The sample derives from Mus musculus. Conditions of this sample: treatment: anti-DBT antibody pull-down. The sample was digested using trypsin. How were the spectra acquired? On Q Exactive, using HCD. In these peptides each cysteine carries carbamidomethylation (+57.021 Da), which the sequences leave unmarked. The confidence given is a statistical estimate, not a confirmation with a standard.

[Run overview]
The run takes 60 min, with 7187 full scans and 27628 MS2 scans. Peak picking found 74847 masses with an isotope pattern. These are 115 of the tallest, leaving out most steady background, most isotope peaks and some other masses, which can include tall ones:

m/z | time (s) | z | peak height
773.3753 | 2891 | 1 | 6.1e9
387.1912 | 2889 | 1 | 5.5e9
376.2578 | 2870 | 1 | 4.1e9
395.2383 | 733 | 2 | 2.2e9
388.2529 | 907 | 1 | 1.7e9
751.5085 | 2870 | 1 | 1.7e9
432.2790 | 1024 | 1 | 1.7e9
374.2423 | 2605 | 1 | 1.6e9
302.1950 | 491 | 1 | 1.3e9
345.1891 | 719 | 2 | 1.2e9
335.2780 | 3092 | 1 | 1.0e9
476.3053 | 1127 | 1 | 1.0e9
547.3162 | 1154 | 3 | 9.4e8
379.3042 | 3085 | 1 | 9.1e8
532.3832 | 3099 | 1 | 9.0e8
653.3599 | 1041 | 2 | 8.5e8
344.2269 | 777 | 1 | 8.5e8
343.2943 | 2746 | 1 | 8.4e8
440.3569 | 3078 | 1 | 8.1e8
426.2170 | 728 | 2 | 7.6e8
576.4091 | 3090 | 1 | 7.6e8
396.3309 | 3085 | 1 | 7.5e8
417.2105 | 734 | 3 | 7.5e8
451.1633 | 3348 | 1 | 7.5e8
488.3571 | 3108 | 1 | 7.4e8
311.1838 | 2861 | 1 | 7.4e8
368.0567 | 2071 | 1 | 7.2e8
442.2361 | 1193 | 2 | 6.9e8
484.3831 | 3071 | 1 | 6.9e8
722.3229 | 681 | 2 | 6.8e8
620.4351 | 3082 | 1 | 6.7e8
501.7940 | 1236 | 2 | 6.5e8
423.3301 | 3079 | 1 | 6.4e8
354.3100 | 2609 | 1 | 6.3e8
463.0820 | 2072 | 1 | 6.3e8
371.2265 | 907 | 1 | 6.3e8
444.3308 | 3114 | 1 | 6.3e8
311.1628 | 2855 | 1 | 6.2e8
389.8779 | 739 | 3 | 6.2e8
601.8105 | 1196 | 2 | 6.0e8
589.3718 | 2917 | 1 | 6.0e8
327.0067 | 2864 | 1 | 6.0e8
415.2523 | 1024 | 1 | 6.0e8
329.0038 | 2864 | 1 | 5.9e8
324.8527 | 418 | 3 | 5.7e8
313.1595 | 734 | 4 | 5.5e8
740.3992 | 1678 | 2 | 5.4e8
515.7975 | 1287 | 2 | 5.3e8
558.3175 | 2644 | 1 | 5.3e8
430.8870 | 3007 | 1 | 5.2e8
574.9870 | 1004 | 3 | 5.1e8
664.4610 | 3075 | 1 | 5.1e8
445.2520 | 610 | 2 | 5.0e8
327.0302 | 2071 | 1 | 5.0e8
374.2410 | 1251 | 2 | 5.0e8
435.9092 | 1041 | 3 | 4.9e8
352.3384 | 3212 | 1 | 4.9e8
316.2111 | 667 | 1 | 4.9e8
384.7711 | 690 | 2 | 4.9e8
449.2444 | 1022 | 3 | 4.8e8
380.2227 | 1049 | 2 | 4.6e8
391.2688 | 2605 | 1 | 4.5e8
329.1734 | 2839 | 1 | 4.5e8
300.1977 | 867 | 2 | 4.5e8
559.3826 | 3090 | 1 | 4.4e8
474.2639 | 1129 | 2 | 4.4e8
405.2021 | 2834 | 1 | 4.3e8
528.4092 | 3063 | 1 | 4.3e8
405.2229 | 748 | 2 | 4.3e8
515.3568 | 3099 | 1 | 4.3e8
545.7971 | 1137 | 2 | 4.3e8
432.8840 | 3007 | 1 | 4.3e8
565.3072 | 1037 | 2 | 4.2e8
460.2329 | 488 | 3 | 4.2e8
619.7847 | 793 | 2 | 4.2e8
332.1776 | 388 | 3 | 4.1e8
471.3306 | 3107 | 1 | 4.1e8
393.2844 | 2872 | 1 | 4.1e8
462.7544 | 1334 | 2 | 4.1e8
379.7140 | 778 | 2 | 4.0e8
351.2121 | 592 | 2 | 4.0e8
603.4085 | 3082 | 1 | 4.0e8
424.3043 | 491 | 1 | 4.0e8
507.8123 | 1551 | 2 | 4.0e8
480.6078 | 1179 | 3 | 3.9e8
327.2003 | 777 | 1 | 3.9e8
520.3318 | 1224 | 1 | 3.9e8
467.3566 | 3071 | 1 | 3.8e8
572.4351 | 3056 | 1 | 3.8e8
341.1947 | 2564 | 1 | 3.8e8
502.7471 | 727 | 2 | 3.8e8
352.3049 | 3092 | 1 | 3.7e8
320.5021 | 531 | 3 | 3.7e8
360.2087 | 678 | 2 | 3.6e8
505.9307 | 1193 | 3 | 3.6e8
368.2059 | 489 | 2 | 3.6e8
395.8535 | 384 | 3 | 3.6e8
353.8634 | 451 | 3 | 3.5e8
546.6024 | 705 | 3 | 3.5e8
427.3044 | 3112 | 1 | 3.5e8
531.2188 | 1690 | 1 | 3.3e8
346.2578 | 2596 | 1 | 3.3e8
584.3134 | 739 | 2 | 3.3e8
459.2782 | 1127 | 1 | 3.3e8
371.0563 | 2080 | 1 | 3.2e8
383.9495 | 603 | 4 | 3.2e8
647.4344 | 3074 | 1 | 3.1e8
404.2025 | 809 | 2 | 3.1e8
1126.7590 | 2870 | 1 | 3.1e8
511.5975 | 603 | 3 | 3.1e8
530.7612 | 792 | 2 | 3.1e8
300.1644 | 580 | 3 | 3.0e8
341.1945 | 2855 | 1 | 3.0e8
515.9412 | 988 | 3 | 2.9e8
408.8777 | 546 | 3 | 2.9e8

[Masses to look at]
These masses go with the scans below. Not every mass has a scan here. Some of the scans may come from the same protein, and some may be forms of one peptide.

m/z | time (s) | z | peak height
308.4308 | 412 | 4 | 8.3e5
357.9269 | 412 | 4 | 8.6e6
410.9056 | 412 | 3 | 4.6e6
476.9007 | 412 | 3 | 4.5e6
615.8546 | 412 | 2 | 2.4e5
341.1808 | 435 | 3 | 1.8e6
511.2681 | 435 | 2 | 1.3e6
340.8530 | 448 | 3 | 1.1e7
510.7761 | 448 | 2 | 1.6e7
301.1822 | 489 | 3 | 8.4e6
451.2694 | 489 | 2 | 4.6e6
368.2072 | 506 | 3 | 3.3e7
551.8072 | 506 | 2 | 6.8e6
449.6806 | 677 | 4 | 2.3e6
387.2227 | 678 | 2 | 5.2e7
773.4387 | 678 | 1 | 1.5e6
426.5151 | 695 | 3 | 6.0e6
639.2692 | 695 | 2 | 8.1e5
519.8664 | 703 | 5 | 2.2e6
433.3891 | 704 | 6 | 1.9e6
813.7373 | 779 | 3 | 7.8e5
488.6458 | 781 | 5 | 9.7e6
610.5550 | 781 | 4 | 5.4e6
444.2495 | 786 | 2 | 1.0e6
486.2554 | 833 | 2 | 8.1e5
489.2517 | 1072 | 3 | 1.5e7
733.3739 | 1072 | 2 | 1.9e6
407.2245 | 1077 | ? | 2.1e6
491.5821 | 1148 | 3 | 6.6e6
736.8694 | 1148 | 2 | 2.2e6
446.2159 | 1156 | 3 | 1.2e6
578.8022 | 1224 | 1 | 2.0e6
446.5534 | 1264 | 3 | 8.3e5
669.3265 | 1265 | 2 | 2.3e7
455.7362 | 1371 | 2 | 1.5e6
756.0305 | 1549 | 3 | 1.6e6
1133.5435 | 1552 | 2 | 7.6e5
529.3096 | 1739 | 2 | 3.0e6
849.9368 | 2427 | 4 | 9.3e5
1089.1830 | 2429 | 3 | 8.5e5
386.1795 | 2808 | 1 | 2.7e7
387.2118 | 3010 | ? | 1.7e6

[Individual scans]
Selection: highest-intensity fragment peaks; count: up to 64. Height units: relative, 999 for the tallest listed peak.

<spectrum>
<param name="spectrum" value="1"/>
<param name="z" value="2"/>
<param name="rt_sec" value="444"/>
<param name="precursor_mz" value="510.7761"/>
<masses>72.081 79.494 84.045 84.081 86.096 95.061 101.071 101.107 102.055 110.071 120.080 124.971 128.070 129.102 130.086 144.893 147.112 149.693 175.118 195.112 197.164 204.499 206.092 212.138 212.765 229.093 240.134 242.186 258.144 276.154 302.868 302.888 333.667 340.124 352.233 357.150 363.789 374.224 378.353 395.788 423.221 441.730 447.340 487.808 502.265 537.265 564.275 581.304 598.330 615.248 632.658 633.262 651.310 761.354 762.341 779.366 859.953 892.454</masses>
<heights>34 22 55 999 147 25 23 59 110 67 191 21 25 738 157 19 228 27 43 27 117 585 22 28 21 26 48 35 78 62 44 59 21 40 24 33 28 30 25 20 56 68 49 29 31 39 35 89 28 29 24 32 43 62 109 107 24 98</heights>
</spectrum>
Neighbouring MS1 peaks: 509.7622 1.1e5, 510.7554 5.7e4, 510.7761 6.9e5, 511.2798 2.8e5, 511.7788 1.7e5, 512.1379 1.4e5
Ions assigned: y1 +K at 147.112; y2 +E at 276.154; y3 +F at 423.221; y4 +N at 537.265; y5 +N at 651.310; y6 +Q at 779.366; y7 +I at 892.454; b2 +KI at 242.186; b5 +QNN at 598.330; y1-H2O at 129.102; y1-NH3 at 130.086; y2-H2O at 258.144; y6-H2O at 761.354; y6-NH3 at 762.341; b3-H2O at 352.233; b5-NH3 at 581.304; a1 at 101.107; p-NH3^2 at 502.265; int(QNN) at 357.150; immonium E-H2O at 84.045; immonium K-NH3 at 84.081; immonium L/I at 86.096; immonium Q at 101.071; immonium E at 102.055; immonium F at 120.080
Peptide candidates:
- KIQNNFEK (high)
Source protein: Glycogen debranching enzyme (Agl, F8VPN4)

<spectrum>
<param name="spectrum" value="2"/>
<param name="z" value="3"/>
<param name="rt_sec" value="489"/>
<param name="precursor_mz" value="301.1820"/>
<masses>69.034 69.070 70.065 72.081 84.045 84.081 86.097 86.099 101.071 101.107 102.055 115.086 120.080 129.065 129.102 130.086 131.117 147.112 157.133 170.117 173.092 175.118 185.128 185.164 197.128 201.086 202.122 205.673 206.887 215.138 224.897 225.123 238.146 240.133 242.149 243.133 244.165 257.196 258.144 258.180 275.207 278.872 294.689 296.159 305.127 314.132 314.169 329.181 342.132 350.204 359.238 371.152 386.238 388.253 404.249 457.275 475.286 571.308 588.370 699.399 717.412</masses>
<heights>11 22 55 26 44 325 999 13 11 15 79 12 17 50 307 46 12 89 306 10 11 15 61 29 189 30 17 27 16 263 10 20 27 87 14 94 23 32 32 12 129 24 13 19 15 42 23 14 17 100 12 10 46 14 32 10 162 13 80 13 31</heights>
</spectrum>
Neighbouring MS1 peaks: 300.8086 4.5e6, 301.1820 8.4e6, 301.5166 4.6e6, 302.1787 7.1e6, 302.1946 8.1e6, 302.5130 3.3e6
Ions assigned: y1 +K at 147.112; y2 +K at 275.207; y3 +E at 404.249; y4 +A at 475.286; y4^2 at 238.146; y5 +I at 588.370; y5^2 at 294.689; y6 +E at 717.412; b2 +AL at 185.128; b3 +E at 314.169; y1-H2O at 129.102; y1-NH3 at 130.086; y2-H2O at 257.196; y2-NH3 at 258.180; y3-H2O at 386.238; y4-H2O at 457.275; y6-H2O at 699.399; y6-H2O^2 at 350.204; b3-H2O at 296.159; a2 at 157.133; int(AE-CO) at 173.092; int(AE) at 201.086; int(LE-CO) at 215.138; int(LE-H2O) at 225.123; int(EK-H2O) at 240.133; int(LE) at 243.133; int(EK) at 258.144; int(AEK) at 329.181; immonium E-H2O at 84.045; immonium K-NH3 at 84.081; immonium L/I at 86.097; immonium K at 101.107; immonium E at 102.055
Peptide candidates:
- ALEIAEKK (high)
Source protein: Glycogen debranching enzyme (Agl, F8VPN4)

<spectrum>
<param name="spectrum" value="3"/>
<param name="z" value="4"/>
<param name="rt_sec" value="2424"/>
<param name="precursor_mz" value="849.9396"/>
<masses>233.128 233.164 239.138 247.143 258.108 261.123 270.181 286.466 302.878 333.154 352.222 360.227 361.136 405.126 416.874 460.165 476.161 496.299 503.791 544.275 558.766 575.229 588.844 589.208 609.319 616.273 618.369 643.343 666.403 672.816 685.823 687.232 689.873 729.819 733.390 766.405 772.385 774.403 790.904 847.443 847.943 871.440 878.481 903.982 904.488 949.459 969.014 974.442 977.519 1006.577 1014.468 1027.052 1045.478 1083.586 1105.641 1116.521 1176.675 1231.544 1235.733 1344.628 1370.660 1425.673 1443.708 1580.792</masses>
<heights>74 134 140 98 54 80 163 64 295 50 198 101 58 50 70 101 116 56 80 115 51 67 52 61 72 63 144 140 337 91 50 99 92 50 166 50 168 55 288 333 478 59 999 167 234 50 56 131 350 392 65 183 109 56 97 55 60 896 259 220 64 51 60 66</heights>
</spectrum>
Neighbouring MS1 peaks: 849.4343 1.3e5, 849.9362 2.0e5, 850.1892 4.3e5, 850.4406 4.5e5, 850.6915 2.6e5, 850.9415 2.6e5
Ions assigned: y4 at 496.299; y6 +GI at 666.403; y8 +PD at 878.481; y9 +K at 1006.577; y9^2 at 503.791; y10 +V at 1105.641; y11 +A at 1176.675; y11^2 at 588.844; y13^2 +SD at 689.873; y14^2 +S at 733.390; y15 +D at 1580.792; y15^2 at 790.904; y16^2 +I at 847.443; y17^2 +L at 903.982; y18^2 +F at 977.519; y19^2 +V at 1027.052; y20^2 +I at 1083.586; b2 +YP at 261.123; b5 +PSV at 544.275; b6 +V at 643.343; b7 +E at 772.385; b9 +SD at 974.442; b10 +A at 1045.478; b11 +A at 1116.521; b12 +D at 1231.544; b13 +I at 1344.628; b14 +V at 1443.708; y18-NH3^2 at 969.014; b14-H2O at 1425.673; a2 at 233.128; int(VF) at 247.143; int(DAA) at 258.108; int(IVF) at 360.227; int(SSDA) at 361.136; int(DSSD) at 405.126; int(PPSVVE) at 609.319; y16^2 M+1 at 847.943; y17^2 M+1 at 904.488
Peptide candidates:
- YPPSVVESDAADIVFLIDSSDAVKPDGIAHIR (medium)
- PYPSVVESDAADIVFLIDSSDAVKPDGIAHIR (very low)
The peaks leave doubt about the order of one residue pair.
Source protein: Collagen, type VI, alpha 3 (Col6a3, J3QQ16), if the peptide is right

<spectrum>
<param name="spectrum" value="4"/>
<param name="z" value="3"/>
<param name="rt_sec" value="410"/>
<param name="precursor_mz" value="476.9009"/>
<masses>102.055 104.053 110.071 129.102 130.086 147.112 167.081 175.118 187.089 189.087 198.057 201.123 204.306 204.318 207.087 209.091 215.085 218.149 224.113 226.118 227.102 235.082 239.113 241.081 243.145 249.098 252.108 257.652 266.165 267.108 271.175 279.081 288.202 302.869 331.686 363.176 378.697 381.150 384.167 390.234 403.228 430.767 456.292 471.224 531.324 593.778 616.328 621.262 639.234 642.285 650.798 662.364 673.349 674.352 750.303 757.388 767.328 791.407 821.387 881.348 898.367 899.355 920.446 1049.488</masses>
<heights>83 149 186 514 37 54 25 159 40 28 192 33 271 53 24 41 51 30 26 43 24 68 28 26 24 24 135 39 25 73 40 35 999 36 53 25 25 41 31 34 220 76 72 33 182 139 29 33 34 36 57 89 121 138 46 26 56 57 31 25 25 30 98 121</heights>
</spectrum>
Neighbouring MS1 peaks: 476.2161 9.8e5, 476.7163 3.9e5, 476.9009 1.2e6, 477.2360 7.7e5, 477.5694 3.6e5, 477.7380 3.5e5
Ions assigned: y1 +R at 175.118; y2 +L at 288.202; y3 +D at 403.228; y4 +K at 531.324; y4^2 at 266.165; y5 +M at 662.364; y5^2 at 331.686; y6 +E at 791.407; y7 +E at 920.446; y8 +E at 1049.488; y9^2 +H at 593.778; y10^2 +N at 650.798; b2 +KN at 243.145; b6 at 767.328; b6^2 at 384.167; b7 +M at 898.367; y2-NH3 at 271.175; y4-NH3^2 at 257.652; y10-NH3^2 at 642.285; b2-NH3 at 226.118; b3-NH3 at 363.176; b5-NH3 at 621.262; b6-NH3 at 750.303; b7-NH3 at 881.348; p-NH3^3 at 471.224; int(NH-CO) at 224.113; int(HE-CO) at 239.113; int(HE-H2O) at 249.098; int(NH) at 252.108; int(HE) at 267.108; int(NHE) at 381.150; immonium E at 102.055; immonium M at 104.053; immonium H at 110.071
Peptide candidates:
- KNHEEEMKDLR (high)
Source protein: Keratin, type I cytoskeletal 10 (KRT10, P13645, Homo sapiens) (or a close relative), a common contaminant

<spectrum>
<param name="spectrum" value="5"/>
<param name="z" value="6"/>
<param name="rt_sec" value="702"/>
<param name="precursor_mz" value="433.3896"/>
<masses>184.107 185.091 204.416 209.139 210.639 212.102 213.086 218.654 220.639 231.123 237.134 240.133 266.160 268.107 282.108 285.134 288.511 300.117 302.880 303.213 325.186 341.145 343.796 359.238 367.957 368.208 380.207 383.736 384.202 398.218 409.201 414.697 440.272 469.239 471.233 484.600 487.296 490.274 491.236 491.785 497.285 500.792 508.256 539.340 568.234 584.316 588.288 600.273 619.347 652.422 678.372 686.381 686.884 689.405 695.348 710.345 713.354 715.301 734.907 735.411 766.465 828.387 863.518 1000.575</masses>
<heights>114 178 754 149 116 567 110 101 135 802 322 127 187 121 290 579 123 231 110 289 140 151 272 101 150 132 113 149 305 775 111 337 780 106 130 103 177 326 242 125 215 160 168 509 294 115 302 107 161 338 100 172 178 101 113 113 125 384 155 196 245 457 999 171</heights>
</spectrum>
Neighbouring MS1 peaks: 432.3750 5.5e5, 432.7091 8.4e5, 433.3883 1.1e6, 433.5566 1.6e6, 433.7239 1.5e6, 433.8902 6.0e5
Ions assigned: y2 +KR at 303.213; y3 +H at 440.272; y3^2 at 220.639; y4 +V at 539.340; y5 +L at 652.422; y6 +N at 766.465; y6^2 at 383.736; y7 +P at 863.518; y7^3 at 288.511; y8 +H at 1000.575; y8^2 at 500.792; y11^2 +NEK at 686.381; y12^2 +P at 734.907; y12^3 at 490.274; b3 +LFH at 398.218; b4 +V at 497.285; b5 +S at 584.316; b6 +E at 713.354; b7 +D at 828.387; b7^2 at 414.697; b3-H2O at 380.207; b6-H2O at 695.348; int(PN-CO) at 184.107; int(PS) at 185.091; int(HV-CO) at 209.139; int(PN) at 212.102; int(DP) at 213.086; int(HV) at 237.134; int(KH) at 266.160; int(DPS-H2O) at 282.108; int(FH) at 285.134; int(DPS) at 300.117; int(PNL) at 325.186; int(PNE) at 341.145; int(FHV) at 384.202; int(PNEK) at 469.239; int(FHVS) at 471.233; int(PNLVHK) at 689.405; y11^2 M+1 at 686.884; y12^2 M+1 at 735.411
Peptide candidates:
- LFHVSEDPSDPNEKHPNLVHKR (high)
Source protein: Glycogen debranching enzyme (Agl, F8VPN4)

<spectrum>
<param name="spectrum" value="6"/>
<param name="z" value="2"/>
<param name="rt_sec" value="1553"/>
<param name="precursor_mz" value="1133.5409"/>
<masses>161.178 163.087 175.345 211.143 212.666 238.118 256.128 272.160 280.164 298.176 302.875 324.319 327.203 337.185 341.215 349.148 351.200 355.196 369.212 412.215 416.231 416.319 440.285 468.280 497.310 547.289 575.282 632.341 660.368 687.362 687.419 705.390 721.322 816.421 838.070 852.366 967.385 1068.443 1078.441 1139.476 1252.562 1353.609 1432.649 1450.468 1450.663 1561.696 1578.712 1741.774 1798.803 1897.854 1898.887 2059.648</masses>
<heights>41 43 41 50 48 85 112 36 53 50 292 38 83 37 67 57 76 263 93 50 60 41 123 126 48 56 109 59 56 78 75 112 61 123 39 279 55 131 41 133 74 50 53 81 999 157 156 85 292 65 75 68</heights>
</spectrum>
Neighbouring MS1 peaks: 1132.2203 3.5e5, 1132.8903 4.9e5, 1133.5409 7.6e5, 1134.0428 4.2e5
Ions assigned: y6 at 721.322; y7 +M at 852.366; y8 +D at 967.385; y9 +T at 1068.443; y10 +A at 1139.476; y11 +L at 1252.562; y12 +T at 1353.609; y13 +P at 1450.663; y14 +Q at 1578.712; y15 +Y at 1741.774; y16 +G at 1798.803; y17 +V at 1897.854; b2 +IP at 211.143; b3 +S at 298.176; b4 +A at 369.212; b5 +V at 468.280; b8 +GYQ at 816.421; y13-H2O at 1432.649; y14-NH3 at 1561.696; b3-H2O at 280.164; b4-H2O at 351.200; a4 at 341.215; a5 at 440.285; int(PSA-H2O) at 238.118; int(PSA) at 256.128; int(GYQ) at 349.148; int(PSAV) at 355.196; int(PSAVG) at 412.215; int(PSAVGY) at 575.282
Peptide candidates:
- IPSAVGYQPTLATDMGTMQER (high)
Source protein: ATP synthase F(1) complex catalytic subunit beta, mitochondrial (Atp5f1b, P56480)

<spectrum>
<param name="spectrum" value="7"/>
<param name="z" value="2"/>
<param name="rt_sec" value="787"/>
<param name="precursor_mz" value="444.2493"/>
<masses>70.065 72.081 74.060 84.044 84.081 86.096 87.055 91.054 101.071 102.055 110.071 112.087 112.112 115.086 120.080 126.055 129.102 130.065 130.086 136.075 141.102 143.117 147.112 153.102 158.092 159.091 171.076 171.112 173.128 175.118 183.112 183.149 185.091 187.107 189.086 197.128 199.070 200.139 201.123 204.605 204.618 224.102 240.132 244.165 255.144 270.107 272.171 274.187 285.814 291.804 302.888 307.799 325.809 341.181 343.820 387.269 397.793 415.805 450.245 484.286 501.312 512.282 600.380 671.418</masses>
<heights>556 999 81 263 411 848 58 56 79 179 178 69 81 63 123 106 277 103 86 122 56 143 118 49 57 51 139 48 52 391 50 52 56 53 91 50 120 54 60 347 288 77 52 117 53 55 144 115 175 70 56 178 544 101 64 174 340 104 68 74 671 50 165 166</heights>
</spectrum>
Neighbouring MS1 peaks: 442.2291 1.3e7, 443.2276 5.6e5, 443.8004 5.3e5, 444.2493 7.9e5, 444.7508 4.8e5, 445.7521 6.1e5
Ions assigned: y1 +R at 175.118; y2 +V at 274.187; y3 +L at 387.269; y4 +N at 501.312; y5 +V at 600.380; y6 +A at 671.418; y1-NH3 at 158.092; y4-NH3 at 484.286; b2-H2O at 199.070; b3-H2O at 270.107; a1 at 102.055; a2 at 189.086; immonium V at 72.081; immonium E-H2O at 84.044; immonium L/I at 86.096; immonium N at 87.055; immonium R-NH3 at 112.087
Peptide candidates:
- ESAVNLVR (high)
Source protein: Protein phosphatase 1 regulatory subunit 12B (Ppp1r12b, Q8BG95)

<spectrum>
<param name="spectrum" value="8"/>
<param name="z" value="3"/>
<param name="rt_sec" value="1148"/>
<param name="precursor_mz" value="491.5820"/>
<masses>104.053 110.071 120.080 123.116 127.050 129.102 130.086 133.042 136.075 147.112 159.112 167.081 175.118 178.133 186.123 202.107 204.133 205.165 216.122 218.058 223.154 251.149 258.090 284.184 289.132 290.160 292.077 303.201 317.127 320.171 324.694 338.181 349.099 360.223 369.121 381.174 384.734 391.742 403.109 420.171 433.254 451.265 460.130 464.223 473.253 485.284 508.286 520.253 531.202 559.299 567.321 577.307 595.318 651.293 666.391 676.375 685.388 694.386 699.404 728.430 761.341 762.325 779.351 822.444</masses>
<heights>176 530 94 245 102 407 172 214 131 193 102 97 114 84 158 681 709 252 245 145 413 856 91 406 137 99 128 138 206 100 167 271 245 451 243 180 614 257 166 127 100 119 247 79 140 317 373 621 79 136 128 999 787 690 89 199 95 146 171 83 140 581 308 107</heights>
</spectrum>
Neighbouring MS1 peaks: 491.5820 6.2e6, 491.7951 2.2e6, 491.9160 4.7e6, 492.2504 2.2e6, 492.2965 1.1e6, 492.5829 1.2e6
Ions assigned: y1 +K at 147.112; y2 +G at 204.133; y3 +V at 303.201; y4 +G at 360.223; y5 +C at 520.253; y6 +M at 651.293; y7 +Q at 779.351; b2 +HL at 251.149; b3 +S at 338.181; b4 +L at 451.265; b5 +G at 508.286; b6 +S at 595.318; b7 +V at 694.386; b8 +Q at 822.444; y1-H2O at 129.102; y1-NH3 at 130.086; y2-H2O at 186.123; y7-NH3 at 762.325; b3-H2O at 320.171; b4-H2O at 433.254; b6-H2O at 577.307; b7-H2O at 676.375; a2 at 223.154; a6 at 567.321; a7 at 666.391; int(CG) at 218.058; int(MC) at 292.077; int(CGV) at 317.127; int(MCG) at 349.099; immonium M at 104.053; immonium H at 110.071; immonium C(cam) at 133.042
Peptide candidates:
- HLSLGSVQMCGVGK (high)
Source protein: Glycogen debranching enzyme (Agl, F8VPN4)

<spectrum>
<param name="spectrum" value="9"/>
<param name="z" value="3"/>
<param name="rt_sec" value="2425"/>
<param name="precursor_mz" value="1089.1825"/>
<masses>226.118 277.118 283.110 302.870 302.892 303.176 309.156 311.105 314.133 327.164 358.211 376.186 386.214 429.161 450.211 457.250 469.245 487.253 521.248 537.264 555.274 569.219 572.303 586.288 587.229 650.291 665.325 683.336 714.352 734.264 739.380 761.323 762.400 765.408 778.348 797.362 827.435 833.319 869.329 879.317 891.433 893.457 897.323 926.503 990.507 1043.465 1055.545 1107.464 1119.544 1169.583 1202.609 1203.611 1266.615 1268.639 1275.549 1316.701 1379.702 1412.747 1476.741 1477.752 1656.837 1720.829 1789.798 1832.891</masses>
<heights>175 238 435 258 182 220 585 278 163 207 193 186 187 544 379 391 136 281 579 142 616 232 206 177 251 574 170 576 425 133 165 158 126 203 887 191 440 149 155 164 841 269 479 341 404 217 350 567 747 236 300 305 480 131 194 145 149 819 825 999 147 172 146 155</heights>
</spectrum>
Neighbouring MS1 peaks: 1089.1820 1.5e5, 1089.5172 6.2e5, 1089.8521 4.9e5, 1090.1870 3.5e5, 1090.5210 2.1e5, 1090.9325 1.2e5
Ions assigned: y2 +QR at 303.176; y3 +M(ox) at 450.211; y4 +A at 521.248; y5 +E at 650.291; y6 +Q at 778.348; y7 +I at 891.433; y8 +V at 990.507; y9 +E at 1119.544; y10 +F at 1266.615; y11 +L at 1379.702; y12 +P at 1476.741; b2 +M(ox)Y at 311.105; b8 at 897.323; b10 +PL at 1107.464; b12 +PA at 1275.549; b17 at 1789.798; y3-CH4SO at 386.214; y4-CH4SO at 457.250; y5-CH4SO at 586.288; y6-CH4SO at 714.352; y6-NH3 at 761.323; y7-CH4SO at 827.435; y8-CH4SO at 926.503; y9-CH4SO at 1055.545; y10-CH4SO at 1202.609; y12-CH4SO at 1412.747; b8-H2O at 879.317; b10-CH4SO at 1043.465; a2 at 283.110; a8 at 869.329; int(QP) at 226.118; int(FE) at 277.118; int(PTD) at 314.133; int(PAGT) at 327.164; int(PLF) at 358.211; int(FEV) at 376.186; int(PTDD) at 429.161; int(PLFE) at 487.253; int(PAGTLD) at 555.274; int(PTDDSA) at 587.229; y10-CH4SO M+1 at 1203.611; y12 M+1 at 1477.752
Peptide candidates:
- M(ox)YPTDDSAPLPAGTLDQPLFEVIQEAM(ox)QR (high)
Source protein: Glycogen debranching enzyme (Agl, F8VPN4)

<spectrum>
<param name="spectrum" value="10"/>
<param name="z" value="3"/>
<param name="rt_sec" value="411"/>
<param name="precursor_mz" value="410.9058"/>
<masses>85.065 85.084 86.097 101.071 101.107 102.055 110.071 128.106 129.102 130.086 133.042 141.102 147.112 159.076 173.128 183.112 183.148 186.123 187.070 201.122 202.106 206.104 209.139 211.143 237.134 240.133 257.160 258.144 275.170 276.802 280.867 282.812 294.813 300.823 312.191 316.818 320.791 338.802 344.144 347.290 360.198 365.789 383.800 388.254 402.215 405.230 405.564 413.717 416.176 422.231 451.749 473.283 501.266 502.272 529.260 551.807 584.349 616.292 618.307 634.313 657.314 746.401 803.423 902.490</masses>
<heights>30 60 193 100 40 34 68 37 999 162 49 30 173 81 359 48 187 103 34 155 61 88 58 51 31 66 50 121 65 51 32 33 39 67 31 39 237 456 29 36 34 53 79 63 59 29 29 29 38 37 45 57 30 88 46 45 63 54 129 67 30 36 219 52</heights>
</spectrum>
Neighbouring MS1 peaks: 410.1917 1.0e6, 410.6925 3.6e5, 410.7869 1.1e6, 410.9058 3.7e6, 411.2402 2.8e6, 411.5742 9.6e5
Ions assigned: y1 +K at 147.112; y2 +Q at 275.170; y3 +I at 388.254; y5 +DD at 618.307; y6 +K at 746.401; y7 +G at 803.423; y7^2 at 402.215; y8 +V at 902.490; y8^2 at 451.749; y9^2 +T at 502.272; y10^2 +V at 551.807; b8^2 at 422.231; y1-H2O at 129.102; y1-NH3 at 130.086; y2-H2O at 257.160; y2-NH3 at 258.144; b2-NH3 at 211.143; b3-NH3 at 312.191; b8-NH3^2 at 413.717; a1 at 101.107; p-NH3^3 at 405.230; int(DDI) at 344.144; int(GKDD) at 416.176; immonium L/I at 86.097; immonium Q at 101.071; p-NH3^3 M+1 at 405.564
Peptide candidates:
- KVTVGKDDIQK (high)
Source protein: Myosin-11 (Myh11, O08638)

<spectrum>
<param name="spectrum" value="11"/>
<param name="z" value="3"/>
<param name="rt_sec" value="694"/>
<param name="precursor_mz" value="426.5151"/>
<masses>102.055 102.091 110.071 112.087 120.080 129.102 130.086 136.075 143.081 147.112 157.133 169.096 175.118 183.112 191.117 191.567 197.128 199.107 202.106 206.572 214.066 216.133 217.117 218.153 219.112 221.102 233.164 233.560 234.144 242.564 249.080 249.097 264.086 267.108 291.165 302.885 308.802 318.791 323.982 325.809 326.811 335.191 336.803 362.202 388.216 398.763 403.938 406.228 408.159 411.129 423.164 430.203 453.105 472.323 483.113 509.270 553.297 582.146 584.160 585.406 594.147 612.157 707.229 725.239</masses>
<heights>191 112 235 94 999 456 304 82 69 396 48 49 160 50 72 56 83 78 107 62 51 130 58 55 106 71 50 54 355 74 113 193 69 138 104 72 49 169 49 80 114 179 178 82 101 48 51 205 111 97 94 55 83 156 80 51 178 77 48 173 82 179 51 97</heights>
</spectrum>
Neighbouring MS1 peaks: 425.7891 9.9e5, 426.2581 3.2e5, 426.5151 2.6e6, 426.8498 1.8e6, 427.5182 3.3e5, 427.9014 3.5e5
Ions assigned: y1 +K at 147.112; y2 +S at 234.144; y3 +T at 335.191; y4 +A at 406.228; y5 +F at 553.297; b4 at 483.113; b5 +E at 612.157; b6 +I at 725.239; y1-H2O at 129.102; y1-NH3 at 130.086; y2-H2O at 216.133; y2-NH3 at 217.117; y4-H2O at 388.216; b5-H2O at 594.147; b6-H2O at 707.229; a5 at 584.160; int(FA-CO) at 191.117; int(FA) at 219.112; immonium E at 102.055; immonium R-NH3 at 112.087; immonium F at 120.080
Peptide candidates:
- ASRDEIFATSK, carrying an iron(III) ion in place of three protons (+52.911 Da) at an undetermined site (fairly high)
Source protein: Myosin-11 (Myh11, O08638)

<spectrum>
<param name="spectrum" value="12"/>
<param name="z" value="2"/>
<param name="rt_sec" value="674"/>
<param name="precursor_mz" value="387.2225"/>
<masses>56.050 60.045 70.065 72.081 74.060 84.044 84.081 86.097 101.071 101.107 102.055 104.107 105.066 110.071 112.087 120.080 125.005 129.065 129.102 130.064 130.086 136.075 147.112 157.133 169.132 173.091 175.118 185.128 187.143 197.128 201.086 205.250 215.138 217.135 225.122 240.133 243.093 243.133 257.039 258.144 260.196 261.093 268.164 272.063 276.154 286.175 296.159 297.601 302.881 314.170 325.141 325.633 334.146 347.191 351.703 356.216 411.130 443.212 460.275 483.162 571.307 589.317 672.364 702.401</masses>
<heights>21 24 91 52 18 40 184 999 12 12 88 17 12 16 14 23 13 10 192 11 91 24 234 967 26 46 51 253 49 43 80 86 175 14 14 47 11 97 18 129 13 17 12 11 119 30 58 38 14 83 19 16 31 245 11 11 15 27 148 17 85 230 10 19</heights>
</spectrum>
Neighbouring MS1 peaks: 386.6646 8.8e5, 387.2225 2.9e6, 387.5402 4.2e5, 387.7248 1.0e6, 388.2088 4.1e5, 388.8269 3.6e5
Compared with scan 2, the neutral mass is about 128.09 Da lighter. The peaks in common include scan 2's b2, b3 and y1. Moved by the same mass: scan 2's y3 to 276.154 (y2 here), y4 to 347.191 (y3 here), y5 to 460.275 (y4 here), y6 to 589.317 (y5 here).
Ions assigned: y1 +K at 147.112; y2 +E at 276.154; y3 +A at 347.191; y4 +I at 460.275; y5 +E at 589.317; y6 +L at 702.401; y6^2 at 351.703; b2 +AL at 185.128; b3 +E at 314.170; y1-H2O at 129.102; y1-NH3 at 130.086; y2-H2O at 258.144; y5-H2O at 571.307; b3-H2O at 296.159; a2 at 157.133; a3 at 286.175; int(AE-CO) at 173.091; int(AE) at 201.086; int(LE-CO) at 215.138; int(LE-H2O) at 225.122; int(LE) at 243.133; int(LEI) at 356.216; int(EIAE) at 443.212; immonium E-H2O at 84.044; immonium K-NH3 at 84.081; immonium L/I at 86.097; immonium K at 101.107; immonium E at 102.055
Peptide candidates:
- ALEIAEK (high)
Source protein: Glycogen debranching enzyme (Agl, F8VPN4)

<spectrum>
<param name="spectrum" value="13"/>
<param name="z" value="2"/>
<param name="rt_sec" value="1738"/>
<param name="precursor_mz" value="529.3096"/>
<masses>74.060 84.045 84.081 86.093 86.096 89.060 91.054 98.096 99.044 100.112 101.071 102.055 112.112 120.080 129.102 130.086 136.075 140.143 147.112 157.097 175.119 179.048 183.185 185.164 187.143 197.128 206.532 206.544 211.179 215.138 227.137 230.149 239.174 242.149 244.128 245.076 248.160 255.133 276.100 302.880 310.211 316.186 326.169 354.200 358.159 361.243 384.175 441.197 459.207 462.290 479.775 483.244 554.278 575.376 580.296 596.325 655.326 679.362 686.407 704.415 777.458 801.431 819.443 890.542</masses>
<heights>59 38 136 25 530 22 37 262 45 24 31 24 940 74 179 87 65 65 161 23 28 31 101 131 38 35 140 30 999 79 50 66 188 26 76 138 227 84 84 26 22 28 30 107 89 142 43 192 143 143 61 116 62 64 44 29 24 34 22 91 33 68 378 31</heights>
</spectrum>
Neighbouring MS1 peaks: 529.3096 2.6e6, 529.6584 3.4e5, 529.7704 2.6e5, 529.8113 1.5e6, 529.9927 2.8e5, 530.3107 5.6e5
Ions assigned: y1 +K at 147.112; y2 +T at 248.160; y3 +L at 361.243; y4 +T at 462.290; y5 +L at 575.376; y6 +E at 704.415; y7 +D at 819.443; b2 +(+26)-VL at 239.174; b3 +D at 354.200; b4 +E at 483.244; b5 +L at 596.325; y1-H2O at 129.102; y1-NH3 at 130.086; y2-H2O at 230.149; y6-H2O at 686.407; y7-H2O at 801.431; b6-H2O at 679.362; a1 at 98.096; a2 at 211.179; int(LT-CO) at 187.143; int(LT-H2O) at 197.128; int(LT) at 215.138; int(DE) at 245.076; int(TLT) at 316.186; int(LDE) at 358.159; int(DELT) at 459.207; immonium T at 74.060; immonium E-H2O at 84.045; immonium K-NH3 at 84.081; immonium L/I at 86.096; immonium E at 102.055
Peptide candidates:
- (+26)-VLDELTLTK (medium)
Source protein: Keratin, type I cytoskeletal 10 (KRT10, P13645, Homo sapiens) (or a close relative), a common contaminant, if the peptide is right

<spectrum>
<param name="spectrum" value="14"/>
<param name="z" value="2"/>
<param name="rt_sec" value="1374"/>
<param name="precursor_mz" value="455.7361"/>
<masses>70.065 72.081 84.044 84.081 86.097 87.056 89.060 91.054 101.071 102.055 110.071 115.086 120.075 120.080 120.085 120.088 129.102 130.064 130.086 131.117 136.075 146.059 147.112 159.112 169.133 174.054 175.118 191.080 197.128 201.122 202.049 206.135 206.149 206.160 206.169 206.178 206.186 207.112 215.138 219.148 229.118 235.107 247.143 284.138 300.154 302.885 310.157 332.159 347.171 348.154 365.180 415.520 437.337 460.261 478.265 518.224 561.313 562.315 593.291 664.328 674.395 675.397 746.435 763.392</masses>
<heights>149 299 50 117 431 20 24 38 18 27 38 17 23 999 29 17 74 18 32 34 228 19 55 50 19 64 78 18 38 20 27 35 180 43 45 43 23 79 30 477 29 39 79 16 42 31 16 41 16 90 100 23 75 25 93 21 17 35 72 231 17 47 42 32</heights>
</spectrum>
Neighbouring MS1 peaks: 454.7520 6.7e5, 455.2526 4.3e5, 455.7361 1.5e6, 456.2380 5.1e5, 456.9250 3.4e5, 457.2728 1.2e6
Ions assigned: y1 +K at 147.112; y2 +W(diox) at 365.180; y3 +L at 478.265; y4 +D at 593.291; y5 +A at 664.328; y6 +V at 763.392; b2 +FV at 247.143; y1-H2O at 129.102; y1-NH3 at 130.086; y2-H2O at 347.171; y2-NH3 at 348.154; a2 at 219.148; int(DL-CO) at 201.122; int(DL) at 229.118; int(ADL) at 300.154; int(LW(diox)) at 332.159; int(ADLW(diox)) at 518.224; immonium V at 72.081; immonium K-NH3 at 84.081; immonium L/I at 86.097; immonium F at 120.080
Peptide candidates:
- FVADLW(diox)K (fairly high)
Source protein: Myosin-11 (Myh11, O08638)

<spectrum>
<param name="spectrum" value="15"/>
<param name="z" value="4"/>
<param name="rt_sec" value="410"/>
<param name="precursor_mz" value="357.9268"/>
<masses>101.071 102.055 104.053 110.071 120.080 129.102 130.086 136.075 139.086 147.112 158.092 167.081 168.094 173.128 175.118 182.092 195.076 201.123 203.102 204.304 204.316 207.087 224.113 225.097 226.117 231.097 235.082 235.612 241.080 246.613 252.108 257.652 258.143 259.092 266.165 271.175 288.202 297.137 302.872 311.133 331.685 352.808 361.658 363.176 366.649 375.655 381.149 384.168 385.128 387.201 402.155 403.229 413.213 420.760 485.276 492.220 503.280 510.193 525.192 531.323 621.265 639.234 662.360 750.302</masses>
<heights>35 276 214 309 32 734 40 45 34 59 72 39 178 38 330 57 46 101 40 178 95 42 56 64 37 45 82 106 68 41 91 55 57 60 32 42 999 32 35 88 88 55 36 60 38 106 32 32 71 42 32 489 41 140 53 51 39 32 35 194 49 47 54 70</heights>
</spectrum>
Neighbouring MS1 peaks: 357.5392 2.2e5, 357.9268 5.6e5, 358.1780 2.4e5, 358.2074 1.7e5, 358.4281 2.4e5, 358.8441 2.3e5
Same neutral mass as scan 4, in a different charge state and at about the same time. Shared peaks include that scan's b6^2, y1, y2, y3, y4, y4^2, y5 and y5^2.
Ions assigned: y1 +R at 175.118; y2 +L at 288.202; y3 +D at 403.229; y4 +K at 531.323; y4^2 at 266.165; y5 +M at 662.360; y5^2 at 331.685; b6^2 at 384.168; y1-NH3 at 158.092; y2-NH3 at 271.175; y4-NH3^2 at 257.652; y6-H2O^2 at 387.201; b2-NH3 at 226.117; b3-NH3 at 363.176; b3-NH3^2 at 182.092; b4-NH3 at 492.220; b4-NH3^2 at 246.613; b5-NH3 at 621.265; b5-NH3^2 at 311.133; b6-NH3 at 750.302; b6-NH3^2 at 375.655; int(NH-CO) at 224.113; int(EE-CO) at 231.097; int(EE-H2O) at 241.080; int(NH) at 252.108; int(EE) at 259.092; int(NHE) at 381.149; int(NHEE) at 510.193; int(HEEE) at 525.192; immonium E at 102.055; immonium M at 104.053; immonium H at 110.071
Peptide candidates:
- KNHEEEMKDLR (high)
Source protein: Keratin, type I cytoskeletal 10 (KRT10, P13645, Homo sapiens) (or a close relative), a common contaminant

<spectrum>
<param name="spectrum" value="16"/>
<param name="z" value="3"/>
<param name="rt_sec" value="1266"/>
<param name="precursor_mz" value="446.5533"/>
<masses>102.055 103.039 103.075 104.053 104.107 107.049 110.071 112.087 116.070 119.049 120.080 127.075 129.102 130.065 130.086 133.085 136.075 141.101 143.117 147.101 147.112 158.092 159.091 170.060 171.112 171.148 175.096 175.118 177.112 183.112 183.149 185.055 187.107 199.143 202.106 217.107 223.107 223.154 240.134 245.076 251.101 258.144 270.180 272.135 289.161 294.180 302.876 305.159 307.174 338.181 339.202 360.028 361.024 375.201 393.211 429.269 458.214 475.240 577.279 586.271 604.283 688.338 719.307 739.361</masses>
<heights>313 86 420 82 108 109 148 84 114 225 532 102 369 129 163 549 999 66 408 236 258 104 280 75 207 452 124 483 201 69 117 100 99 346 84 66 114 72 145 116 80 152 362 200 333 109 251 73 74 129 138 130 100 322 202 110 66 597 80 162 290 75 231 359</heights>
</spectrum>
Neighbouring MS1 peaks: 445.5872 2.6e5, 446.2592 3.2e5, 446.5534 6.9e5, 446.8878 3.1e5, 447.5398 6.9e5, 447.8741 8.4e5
Ions assigned: y1 +R at 175.118; y2 +N at 289.161; y3 +W at 475.240; y4 +E at 604.283; y5 +D at 719.307; b2 +VV at 199.143; b3 +A at 270.180; y1-NH3 at 158.092; y2-NH3 at 272.135; y3-NH3 at 458.214; y4-H2O at 586.271; a2 at 171.148; int(AVS-H2O) at 240.134; int(AVS) at 258.144; immonium E at 102.055; immonium R-NH3 at 112.087; immonium Y at 136.075; immonium W at 159.091
Peptide candidates:
- VVAVSYDEWNR (high)
Source protein: Glycogen debranching enzyme (Agl, F8VPN4)

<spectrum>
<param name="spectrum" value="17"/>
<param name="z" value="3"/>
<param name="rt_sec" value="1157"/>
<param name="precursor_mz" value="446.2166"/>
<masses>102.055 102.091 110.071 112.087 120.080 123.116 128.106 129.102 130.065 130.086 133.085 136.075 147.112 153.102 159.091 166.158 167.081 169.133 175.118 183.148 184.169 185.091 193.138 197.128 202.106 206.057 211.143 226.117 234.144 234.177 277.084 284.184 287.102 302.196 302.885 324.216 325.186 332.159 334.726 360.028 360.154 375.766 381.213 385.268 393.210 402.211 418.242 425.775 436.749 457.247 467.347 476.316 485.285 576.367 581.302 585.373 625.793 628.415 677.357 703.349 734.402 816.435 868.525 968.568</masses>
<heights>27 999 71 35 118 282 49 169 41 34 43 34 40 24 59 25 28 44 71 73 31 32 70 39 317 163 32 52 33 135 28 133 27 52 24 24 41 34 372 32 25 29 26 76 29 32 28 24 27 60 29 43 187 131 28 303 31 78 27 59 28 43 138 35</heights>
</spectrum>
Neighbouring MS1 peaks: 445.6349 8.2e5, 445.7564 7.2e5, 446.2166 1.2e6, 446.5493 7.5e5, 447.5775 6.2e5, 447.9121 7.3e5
Ions assigned: y1 +K at 147.112; y2 +S at 234.144; y3 +F at 381.213; y6 +NAH at 703.349; y7 +L at 816.435; y8^2 +P at 457.247; b2 +M(ox)E at 277.084; y1-H2O at 129.102; y1-NH3 at 130.086; b3-CH4SO at 360.154; immonium E at 102.055; immonium H at 110.071; immonium F at 120.080
Peptide candidates:
- M(ox)EFPLNAHFSK (fairly high)
Source protein: Collagen, type VI, alpha 3 (Col6a3, J3QQ16)

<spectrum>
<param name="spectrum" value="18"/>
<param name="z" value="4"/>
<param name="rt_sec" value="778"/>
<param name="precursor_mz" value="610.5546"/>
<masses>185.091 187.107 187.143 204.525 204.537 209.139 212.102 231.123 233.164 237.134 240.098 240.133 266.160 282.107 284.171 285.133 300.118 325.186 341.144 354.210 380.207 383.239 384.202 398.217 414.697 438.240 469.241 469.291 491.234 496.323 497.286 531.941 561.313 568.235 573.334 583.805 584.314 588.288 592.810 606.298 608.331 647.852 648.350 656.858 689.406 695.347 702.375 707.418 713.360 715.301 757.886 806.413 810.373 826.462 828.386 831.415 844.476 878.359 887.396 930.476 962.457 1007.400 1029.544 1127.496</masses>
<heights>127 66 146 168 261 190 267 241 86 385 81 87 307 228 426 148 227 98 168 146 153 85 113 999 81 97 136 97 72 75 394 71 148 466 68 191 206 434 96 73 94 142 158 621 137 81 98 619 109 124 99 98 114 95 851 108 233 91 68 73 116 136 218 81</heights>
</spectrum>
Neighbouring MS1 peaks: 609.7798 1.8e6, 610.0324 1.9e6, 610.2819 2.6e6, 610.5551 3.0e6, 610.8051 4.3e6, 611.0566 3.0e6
Relative to scan 5, the neutral mass is about 156.10 Da lighter. Recurring here: that scan's b3, b4, b5, b6, b7 and b7^2. Moved by the same mass: that scan's y3 to 284.171 (y2 here), y4 to 383.239 (y3 here), y5 to 496.323 (y4 here), y7 to 707.418 (y6 here), y8 to 844.476 (y7 here).
Ions assigned: y2 +HK at 284.171; y3 +V at 383.239; y4 +L at 496.323; y6 +PN at 707.418; y6^2 at 354.210; y7 +H at 844.476; y10^2 +NEK at 608.331; y11^2 +P at 656.858; y11^3 at 438.240; y13^2 +SD at 757.886; y14^2 +P at 806.413; b3 +LFH at 398.217; b4 +V at 497.286; b5 +S at 584.314; b6 +E at 713.360; b7 +D at 828.386; b7^2 at 414.697; b10 +PSD at 1127.496; y2-H2O at 266.160; y11-H2O^2 at 647.852; y11-NH3^2 at 648.350; b3-H2O at 380.207; b6-H2O at 695.347; b7-H2O at 810.373; a2 at 233.164; a4 at 469.291; p-NH3^4 at 606.298; int(PS) at 185.091; int(VS) at 187.107; int(HV-CO) at 209.139; int(PN) at 212.102; int(HV) at 237.134; int(DPS-H2O) at 282.107; int(FH) at 285.133; int(DPS) at 300.118; int(PNL) at 325.186; int(PNE) at 341.144; int(FHV) at 384.202; int(PNEK) at 469.241; int(PNLVH) at 561.313
Peptide candidates:
- LFHVSEDPSDPNEKHPNLVHK (high)
Source protein: Glycogen debranching enzyme (Agl, F8VPN4)

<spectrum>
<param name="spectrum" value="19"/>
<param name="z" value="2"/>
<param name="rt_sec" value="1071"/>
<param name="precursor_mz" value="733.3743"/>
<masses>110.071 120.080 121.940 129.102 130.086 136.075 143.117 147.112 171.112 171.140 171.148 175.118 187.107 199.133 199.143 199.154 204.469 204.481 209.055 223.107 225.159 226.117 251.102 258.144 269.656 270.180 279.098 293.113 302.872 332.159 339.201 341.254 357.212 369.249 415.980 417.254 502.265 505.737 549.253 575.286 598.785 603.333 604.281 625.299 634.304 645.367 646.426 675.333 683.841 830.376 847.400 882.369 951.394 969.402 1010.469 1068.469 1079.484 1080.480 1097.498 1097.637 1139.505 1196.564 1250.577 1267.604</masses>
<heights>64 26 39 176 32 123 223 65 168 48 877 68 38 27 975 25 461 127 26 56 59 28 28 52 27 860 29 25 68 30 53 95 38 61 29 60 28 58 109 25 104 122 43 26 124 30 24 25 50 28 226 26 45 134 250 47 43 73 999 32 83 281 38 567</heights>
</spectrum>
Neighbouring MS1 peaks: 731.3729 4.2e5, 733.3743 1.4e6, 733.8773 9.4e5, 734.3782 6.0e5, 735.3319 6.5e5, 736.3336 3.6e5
Against scan 16, the neutral mass is about 128.10 Da heavier. Shared peaks include that scan's b2 and b3. Shifted by that mass: scan 16's y2 to 417.254 (y3 here), y3 to 603.333 (y4 here), y5 to 847.400 (y6 here).
Ions assigned: y1 +K at 147.112; y3 +NR at 417.254; y4 +W at 603.333; y6 +DE at 847.400; y7 +Y at 1010.469; y7^2 at 505.737; y8 +S at 1097.498; y8^2 at 549.253; y9 +V at 1196.564; y9^2 at 598.785; y10 +A at 1267.604; y10^2 at 634.304; y11^2 +V at 683.841; b2 +VV at 199.143; b3 +A at 270.180; b4 +V at 369.249; y1-H2O at 129.102; y1-NH3 at 130.086; y6-NH3 at 830.376; y8-H2O at 1079.484; y8-NH3 at 1080.480; y10-NH3 at 1250.577; y10-H2O^2 at 625.299; y11-NH3^2 at 675.333; a2 at 171.148; a4 at 341.254; int(VA-CO) at 143.117; int(VA) at 171.112; int(VS) at 187.107; int(SY-CO) at 223.107; int(SY) at 251.102; int(AVS) at 258.144; int(YD) at 279.098; int(VAVS) at 357.212; immonium Y at 136.075
Peptide candidates:
- VVAVSYDEWNRK (high)
Source protein: Glycogen debranching enzyme (Agl, F8VPN4)

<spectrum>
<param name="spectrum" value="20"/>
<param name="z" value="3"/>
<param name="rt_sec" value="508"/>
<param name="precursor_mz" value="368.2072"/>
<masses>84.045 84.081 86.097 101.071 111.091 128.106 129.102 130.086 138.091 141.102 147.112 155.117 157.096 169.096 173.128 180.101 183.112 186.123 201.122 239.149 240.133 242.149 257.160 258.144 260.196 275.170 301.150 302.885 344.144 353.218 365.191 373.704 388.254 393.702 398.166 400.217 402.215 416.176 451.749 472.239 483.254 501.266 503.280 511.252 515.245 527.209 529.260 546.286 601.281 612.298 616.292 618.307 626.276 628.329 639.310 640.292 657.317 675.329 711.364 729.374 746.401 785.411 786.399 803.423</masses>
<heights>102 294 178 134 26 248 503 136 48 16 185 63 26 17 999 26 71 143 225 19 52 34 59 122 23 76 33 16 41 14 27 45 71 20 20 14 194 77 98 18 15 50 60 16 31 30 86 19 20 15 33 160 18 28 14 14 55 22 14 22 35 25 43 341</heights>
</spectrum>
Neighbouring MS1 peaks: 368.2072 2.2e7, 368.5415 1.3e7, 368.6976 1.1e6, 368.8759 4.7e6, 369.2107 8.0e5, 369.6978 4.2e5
Relative to scan 10, the neutral mass is about 128.10 Da lighter. The peaks in common include that scan's y1, y2, y3, y5, y6, y7, y7^2 and y8^2.
Ions assigned: y1 +K at 147.112; y2 +Q at 275.170; y2^2 at 138.091; y3 +I at 388.254; y4 +D at 503.280; y5 +D at 618.307; y6 +K at 746.401; y6^2 at 373.704; y7 +G at 803.423; y7^2 at 402.215; y8^2 +V at 451.749; b2 +VT at 201.122; y1-H2O at 129.102; y1-NH3 at 130.086; y2-H2O at 257.160; y2-NH3 at 258.144; y5-NH3 at 601.281; y6-NH3 at 729.374; y6-NH3^2 at 365.191; y7-H2O at 785.411; y7-NH3 at 786.399; y7-NH3^2 at 393.702; b2-H2O at 183.112; a2 at 173.128; int(VG) at 157.096; int(GK) at 186.123; int(IQ) at 242.149; int(GKD) at 301.150; int(DDI) at 344.144; int(VGKD) at 400.217; int(GKDD) at 416.176; int(KDDI) at 472.239; immonium Q-NH3 at 84.045; immonium K-NH3 at 84.081; immonium L/I at 86.097; immonium Q at 101.071
Peptide candidates:
- VTVGKDDIQK (high)
Source protein: Myosin-11 (Myh11, O08638)

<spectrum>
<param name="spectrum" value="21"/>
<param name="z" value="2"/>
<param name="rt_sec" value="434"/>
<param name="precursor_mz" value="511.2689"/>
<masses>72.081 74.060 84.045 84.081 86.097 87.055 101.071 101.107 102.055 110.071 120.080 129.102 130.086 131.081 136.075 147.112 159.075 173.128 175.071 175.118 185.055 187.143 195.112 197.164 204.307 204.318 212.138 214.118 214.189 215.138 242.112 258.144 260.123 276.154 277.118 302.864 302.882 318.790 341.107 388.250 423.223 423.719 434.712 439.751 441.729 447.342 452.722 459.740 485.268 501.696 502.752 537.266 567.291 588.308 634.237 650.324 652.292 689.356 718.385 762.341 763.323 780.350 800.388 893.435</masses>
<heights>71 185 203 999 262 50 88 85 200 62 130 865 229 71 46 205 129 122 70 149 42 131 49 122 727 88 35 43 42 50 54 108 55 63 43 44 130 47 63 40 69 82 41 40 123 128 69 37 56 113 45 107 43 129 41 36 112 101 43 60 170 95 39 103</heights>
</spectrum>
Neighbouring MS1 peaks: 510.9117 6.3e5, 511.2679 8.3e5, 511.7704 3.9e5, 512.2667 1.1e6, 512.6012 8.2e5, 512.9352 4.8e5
Relative to scan 1, the neutral mass is about 0.99 Da heavier. Recurring here: scan 1's y1, y2, y3 and y4. Shifted by that mass: that scan's y5 to 652.292, y6 to 780.350, y7 to 893.435.
Ions assigned: y1 +K at 147.112; y2 +E at 276.154; y3 +F at 423.223; y4 +N at 537.266; y5 +N(deam) at 652.292; y6 +Q at 780.350; y7 +I at 893.435; b4 at 485.268; y1-H2O at 129.102; y1-NH3 at 130.086; y2-H2O at 258.144; y6-H2O at 762.341; y6-NH3 at 763.323; a1 at 101.107; a2 at 214.189; p-NH3^2 at 502.752; immonium E-H2O at 84.045; immonium K-NH3 at 84.081; immonium L/I at 86.097; immonium N at 87.055; immonium Q at 101.071; immonium E at 102.055; immonium F at 120.080
Peptide candidates:
- KIQN(deam)NFEK (high)
Source protein: Glycogen debranching enzyme (Agl, F8VPN4)

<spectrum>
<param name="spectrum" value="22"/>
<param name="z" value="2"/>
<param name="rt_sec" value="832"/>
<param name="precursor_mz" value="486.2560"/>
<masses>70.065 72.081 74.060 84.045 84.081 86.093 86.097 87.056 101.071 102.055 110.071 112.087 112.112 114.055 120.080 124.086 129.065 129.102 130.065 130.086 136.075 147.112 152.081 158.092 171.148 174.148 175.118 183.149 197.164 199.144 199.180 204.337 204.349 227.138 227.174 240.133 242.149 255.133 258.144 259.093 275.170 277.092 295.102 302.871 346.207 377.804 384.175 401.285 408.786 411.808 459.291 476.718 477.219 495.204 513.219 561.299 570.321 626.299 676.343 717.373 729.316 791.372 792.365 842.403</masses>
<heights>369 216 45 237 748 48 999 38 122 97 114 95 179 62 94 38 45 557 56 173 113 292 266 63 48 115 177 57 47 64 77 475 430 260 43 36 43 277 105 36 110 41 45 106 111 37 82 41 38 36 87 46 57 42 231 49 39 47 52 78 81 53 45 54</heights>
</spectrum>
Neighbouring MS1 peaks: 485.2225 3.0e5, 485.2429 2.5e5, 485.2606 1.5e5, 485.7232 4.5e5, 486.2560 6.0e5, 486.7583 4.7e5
Ions assigned: y1 +K at 147.112; y2 +Q at 275.170; y3 +A at 346.207; y4 +I at 459.291; y6 +EE at 717.373; b2 +(+26)-LD at 255.133; b3 +E at 384.175; b4 +E at 513.219; b5 +I at 626.299; y1-H2O at 129.102; y1-NH3 at 130.086; y2-NH3 at 258.144; y5-H2O at 570.321; b4-H2O at 495.204; a1 at 112.112; a2 at 227.138; immonium E-H2O at 84.045; immonium K-NH3 at 84.081; immonium L/I at 86.097; immonium Q at 101.071; immonium E at 102.055
Peptide candidates:
- (+26)-LDEEIAQK (fairly high)
Source protein: Myosin-11 (Myh11, O08638)

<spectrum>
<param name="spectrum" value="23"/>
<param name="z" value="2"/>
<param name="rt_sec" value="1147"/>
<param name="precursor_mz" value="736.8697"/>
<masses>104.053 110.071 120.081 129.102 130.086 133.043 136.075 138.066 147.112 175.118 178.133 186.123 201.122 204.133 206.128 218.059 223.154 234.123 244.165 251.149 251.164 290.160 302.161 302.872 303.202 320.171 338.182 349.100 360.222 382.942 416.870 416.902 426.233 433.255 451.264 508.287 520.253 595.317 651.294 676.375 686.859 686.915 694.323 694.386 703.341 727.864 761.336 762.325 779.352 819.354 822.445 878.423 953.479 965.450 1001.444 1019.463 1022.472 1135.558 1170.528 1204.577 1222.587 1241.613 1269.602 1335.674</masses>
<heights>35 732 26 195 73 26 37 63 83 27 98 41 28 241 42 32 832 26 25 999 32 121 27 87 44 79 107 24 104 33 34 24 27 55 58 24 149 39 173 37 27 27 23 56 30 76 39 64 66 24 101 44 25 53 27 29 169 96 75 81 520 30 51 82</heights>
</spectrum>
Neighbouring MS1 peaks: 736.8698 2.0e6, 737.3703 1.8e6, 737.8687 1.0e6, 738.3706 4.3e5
The same neutral mass as scan 8, in a different charge state and at about the same time. Shared peaks include that scan's b8, y1, y2, y3, y4, y5, y6 and y7.
Ions assigned: y1 +K at 147.112; y2 +G at 204.133; y3 +V at 303.202; y4 +G at 360.222; y5 +C at 520.253; y6 +M at 651.294; y7 +Q at 779.352; y8 +V at 878.423; y9 +S at 965.450; y10 +G at 1022.472; y11 +L at 1135.558; y12 +S at 1222.587; y13 +L at 1335.674; b2 +HL at 251.149; b3 +S at 338.182; b4 +L at 451.264; b5 +G at 508.287; b6 +S at 595.317; b7 +V at 694.386; b8 +Q at 822.445; b9 +M at 953.479; b11 +CG at 1170.528; b12 +V at 1269.602; y1-H2O at 129.102; y1-NH3 at 130.086; y2-H2O at 186.123; y7-NH3 at 762.325; y12-H2O at 1204.577; b3-H2O at 320.171; b4-H2O at 433.255; b7-H2O at 676.375; a2 at 223.154; a12 at 1241.613; p-H2O^2 at 727.864; int(LS) at 201.122; int(CG) at 218.059; int(MCG) at 349.100; immonium M at 104.053; immonium H at 110.071; immonium C(cam) at 133.043
Peptide candidates:
- HLSLGSVQMCGVGK (high)
Source protein: Glycogen debranching enzyme (Agl, F8VPN4)

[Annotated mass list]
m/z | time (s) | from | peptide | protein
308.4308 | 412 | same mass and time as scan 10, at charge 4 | KVTVGKDDIQK | Myh11
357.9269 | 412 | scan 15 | KNHEEEMKDLR | KRT10 of Homo sapiens (or a close relative), a contaminant
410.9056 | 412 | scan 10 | KVTVGKDDIQK | Myh11
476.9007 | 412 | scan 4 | KNHEEEMKDLR | KRT10 of Homo sapiens (or a close relative), a contaminant
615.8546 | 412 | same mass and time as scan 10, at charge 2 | KVTVGKDDIQK | Myh11
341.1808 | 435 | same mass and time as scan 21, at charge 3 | KIQN(deam)NFEK | Agl
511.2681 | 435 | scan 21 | KIQN(deam)NFEK | Agl
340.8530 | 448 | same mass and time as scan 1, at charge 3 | KIQNNFEK | Agl
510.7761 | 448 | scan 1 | KIQNNFEK | Agl
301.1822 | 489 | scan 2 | ALEIAEKK | Agl
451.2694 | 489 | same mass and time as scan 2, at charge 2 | ALEIAEKK | Agl
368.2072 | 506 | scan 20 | VTVGKDDIQK | Myh11
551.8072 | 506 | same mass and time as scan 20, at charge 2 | VTVGKDDIQK | Myh11
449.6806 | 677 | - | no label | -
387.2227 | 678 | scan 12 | ALEIAEK | Agl
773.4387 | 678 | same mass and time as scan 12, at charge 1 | ALEIAEK | Agl
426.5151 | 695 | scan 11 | ASRDEIFATSK with an iron(III) ion in place of three protons (+52.911 Da) (unlocalised) | Myh11
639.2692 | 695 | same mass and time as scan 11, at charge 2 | ASRDEIFATSK, carrying an iron(III) ion in place of three protons (+52.911 Da) at an undetermined site | Myh11
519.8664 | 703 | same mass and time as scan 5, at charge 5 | LFHVSEDPSDPNEKHPNLVHKR | Agl
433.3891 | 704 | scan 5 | LFHVSEDPSDPNEKHPNLVHKR | Agl
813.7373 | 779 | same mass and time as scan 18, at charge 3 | LFHVSEDPSDPNEKHPNLVHK | Agl
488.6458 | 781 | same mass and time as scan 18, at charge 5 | LFHVSEDPSDPNEKHPNLVHK | Agl
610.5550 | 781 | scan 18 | LFHVSEDPSDPNEKHPNLVHK | Agl
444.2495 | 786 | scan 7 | ESAVNLVR | Ppp1r12b
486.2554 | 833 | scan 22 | (+26)-LDEEIAQK | Myh11
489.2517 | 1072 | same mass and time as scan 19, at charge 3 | VVAVSYDEWNRK | Agl
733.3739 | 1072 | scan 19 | VVAVSYDEWNRK | Agl
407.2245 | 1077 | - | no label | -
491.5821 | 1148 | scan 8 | HLSLGSVQMCGVGK | Agl
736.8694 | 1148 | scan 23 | HLSLGSVQMCGVGK | Agl
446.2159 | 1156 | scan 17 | M(ox)EFPLNAHFSK | Col6a3
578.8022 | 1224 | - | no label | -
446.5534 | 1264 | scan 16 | VVAVSYDEWNR | Agl
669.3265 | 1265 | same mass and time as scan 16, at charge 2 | VVAVSYDEWNR | Agl
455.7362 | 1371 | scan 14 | FVADLW(diox)K | Myh11
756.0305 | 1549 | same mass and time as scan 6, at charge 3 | IPSAVGYQPTLATDMGTMQER | Atp5f1b
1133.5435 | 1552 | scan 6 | IPSAVGYQPTLATDMGTMQER | Atp5f1b
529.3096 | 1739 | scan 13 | (+26)-VLDELTLTK (uncertain) | KRT10 of Homo sapiens (or a close relative), a contaminant, if the peptide is right
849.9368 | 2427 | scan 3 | YPPSVVESDAADIVFLIDSSDAVKPDGIAHIR (uncertain) | Col6a3, if the peptide is right
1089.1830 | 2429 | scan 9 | M(ox)YPTDDSAPLPAGTLDQPLFEVIQEAM(ox)QR | Agl
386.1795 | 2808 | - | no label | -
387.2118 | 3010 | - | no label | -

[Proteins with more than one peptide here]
- Scans 1, 2, 5, 8, 9, 12, 16, 18, 19, 21 and 23: 9 peptides of Glycogen debranching enzyme (Agl, F8VPN4). These scans cover residues 1039-1052, 1182-1210, 1319-1359 and 1400-1407 of its 1532 residues.
- Scans 10, 11, 14, 20 and 22: 5 peptides of Myosin-11 (Myh11, O08638). These scans cover residues 68-78, 614-620, 1099-1106 and 1666-1676 of its 1972 residues.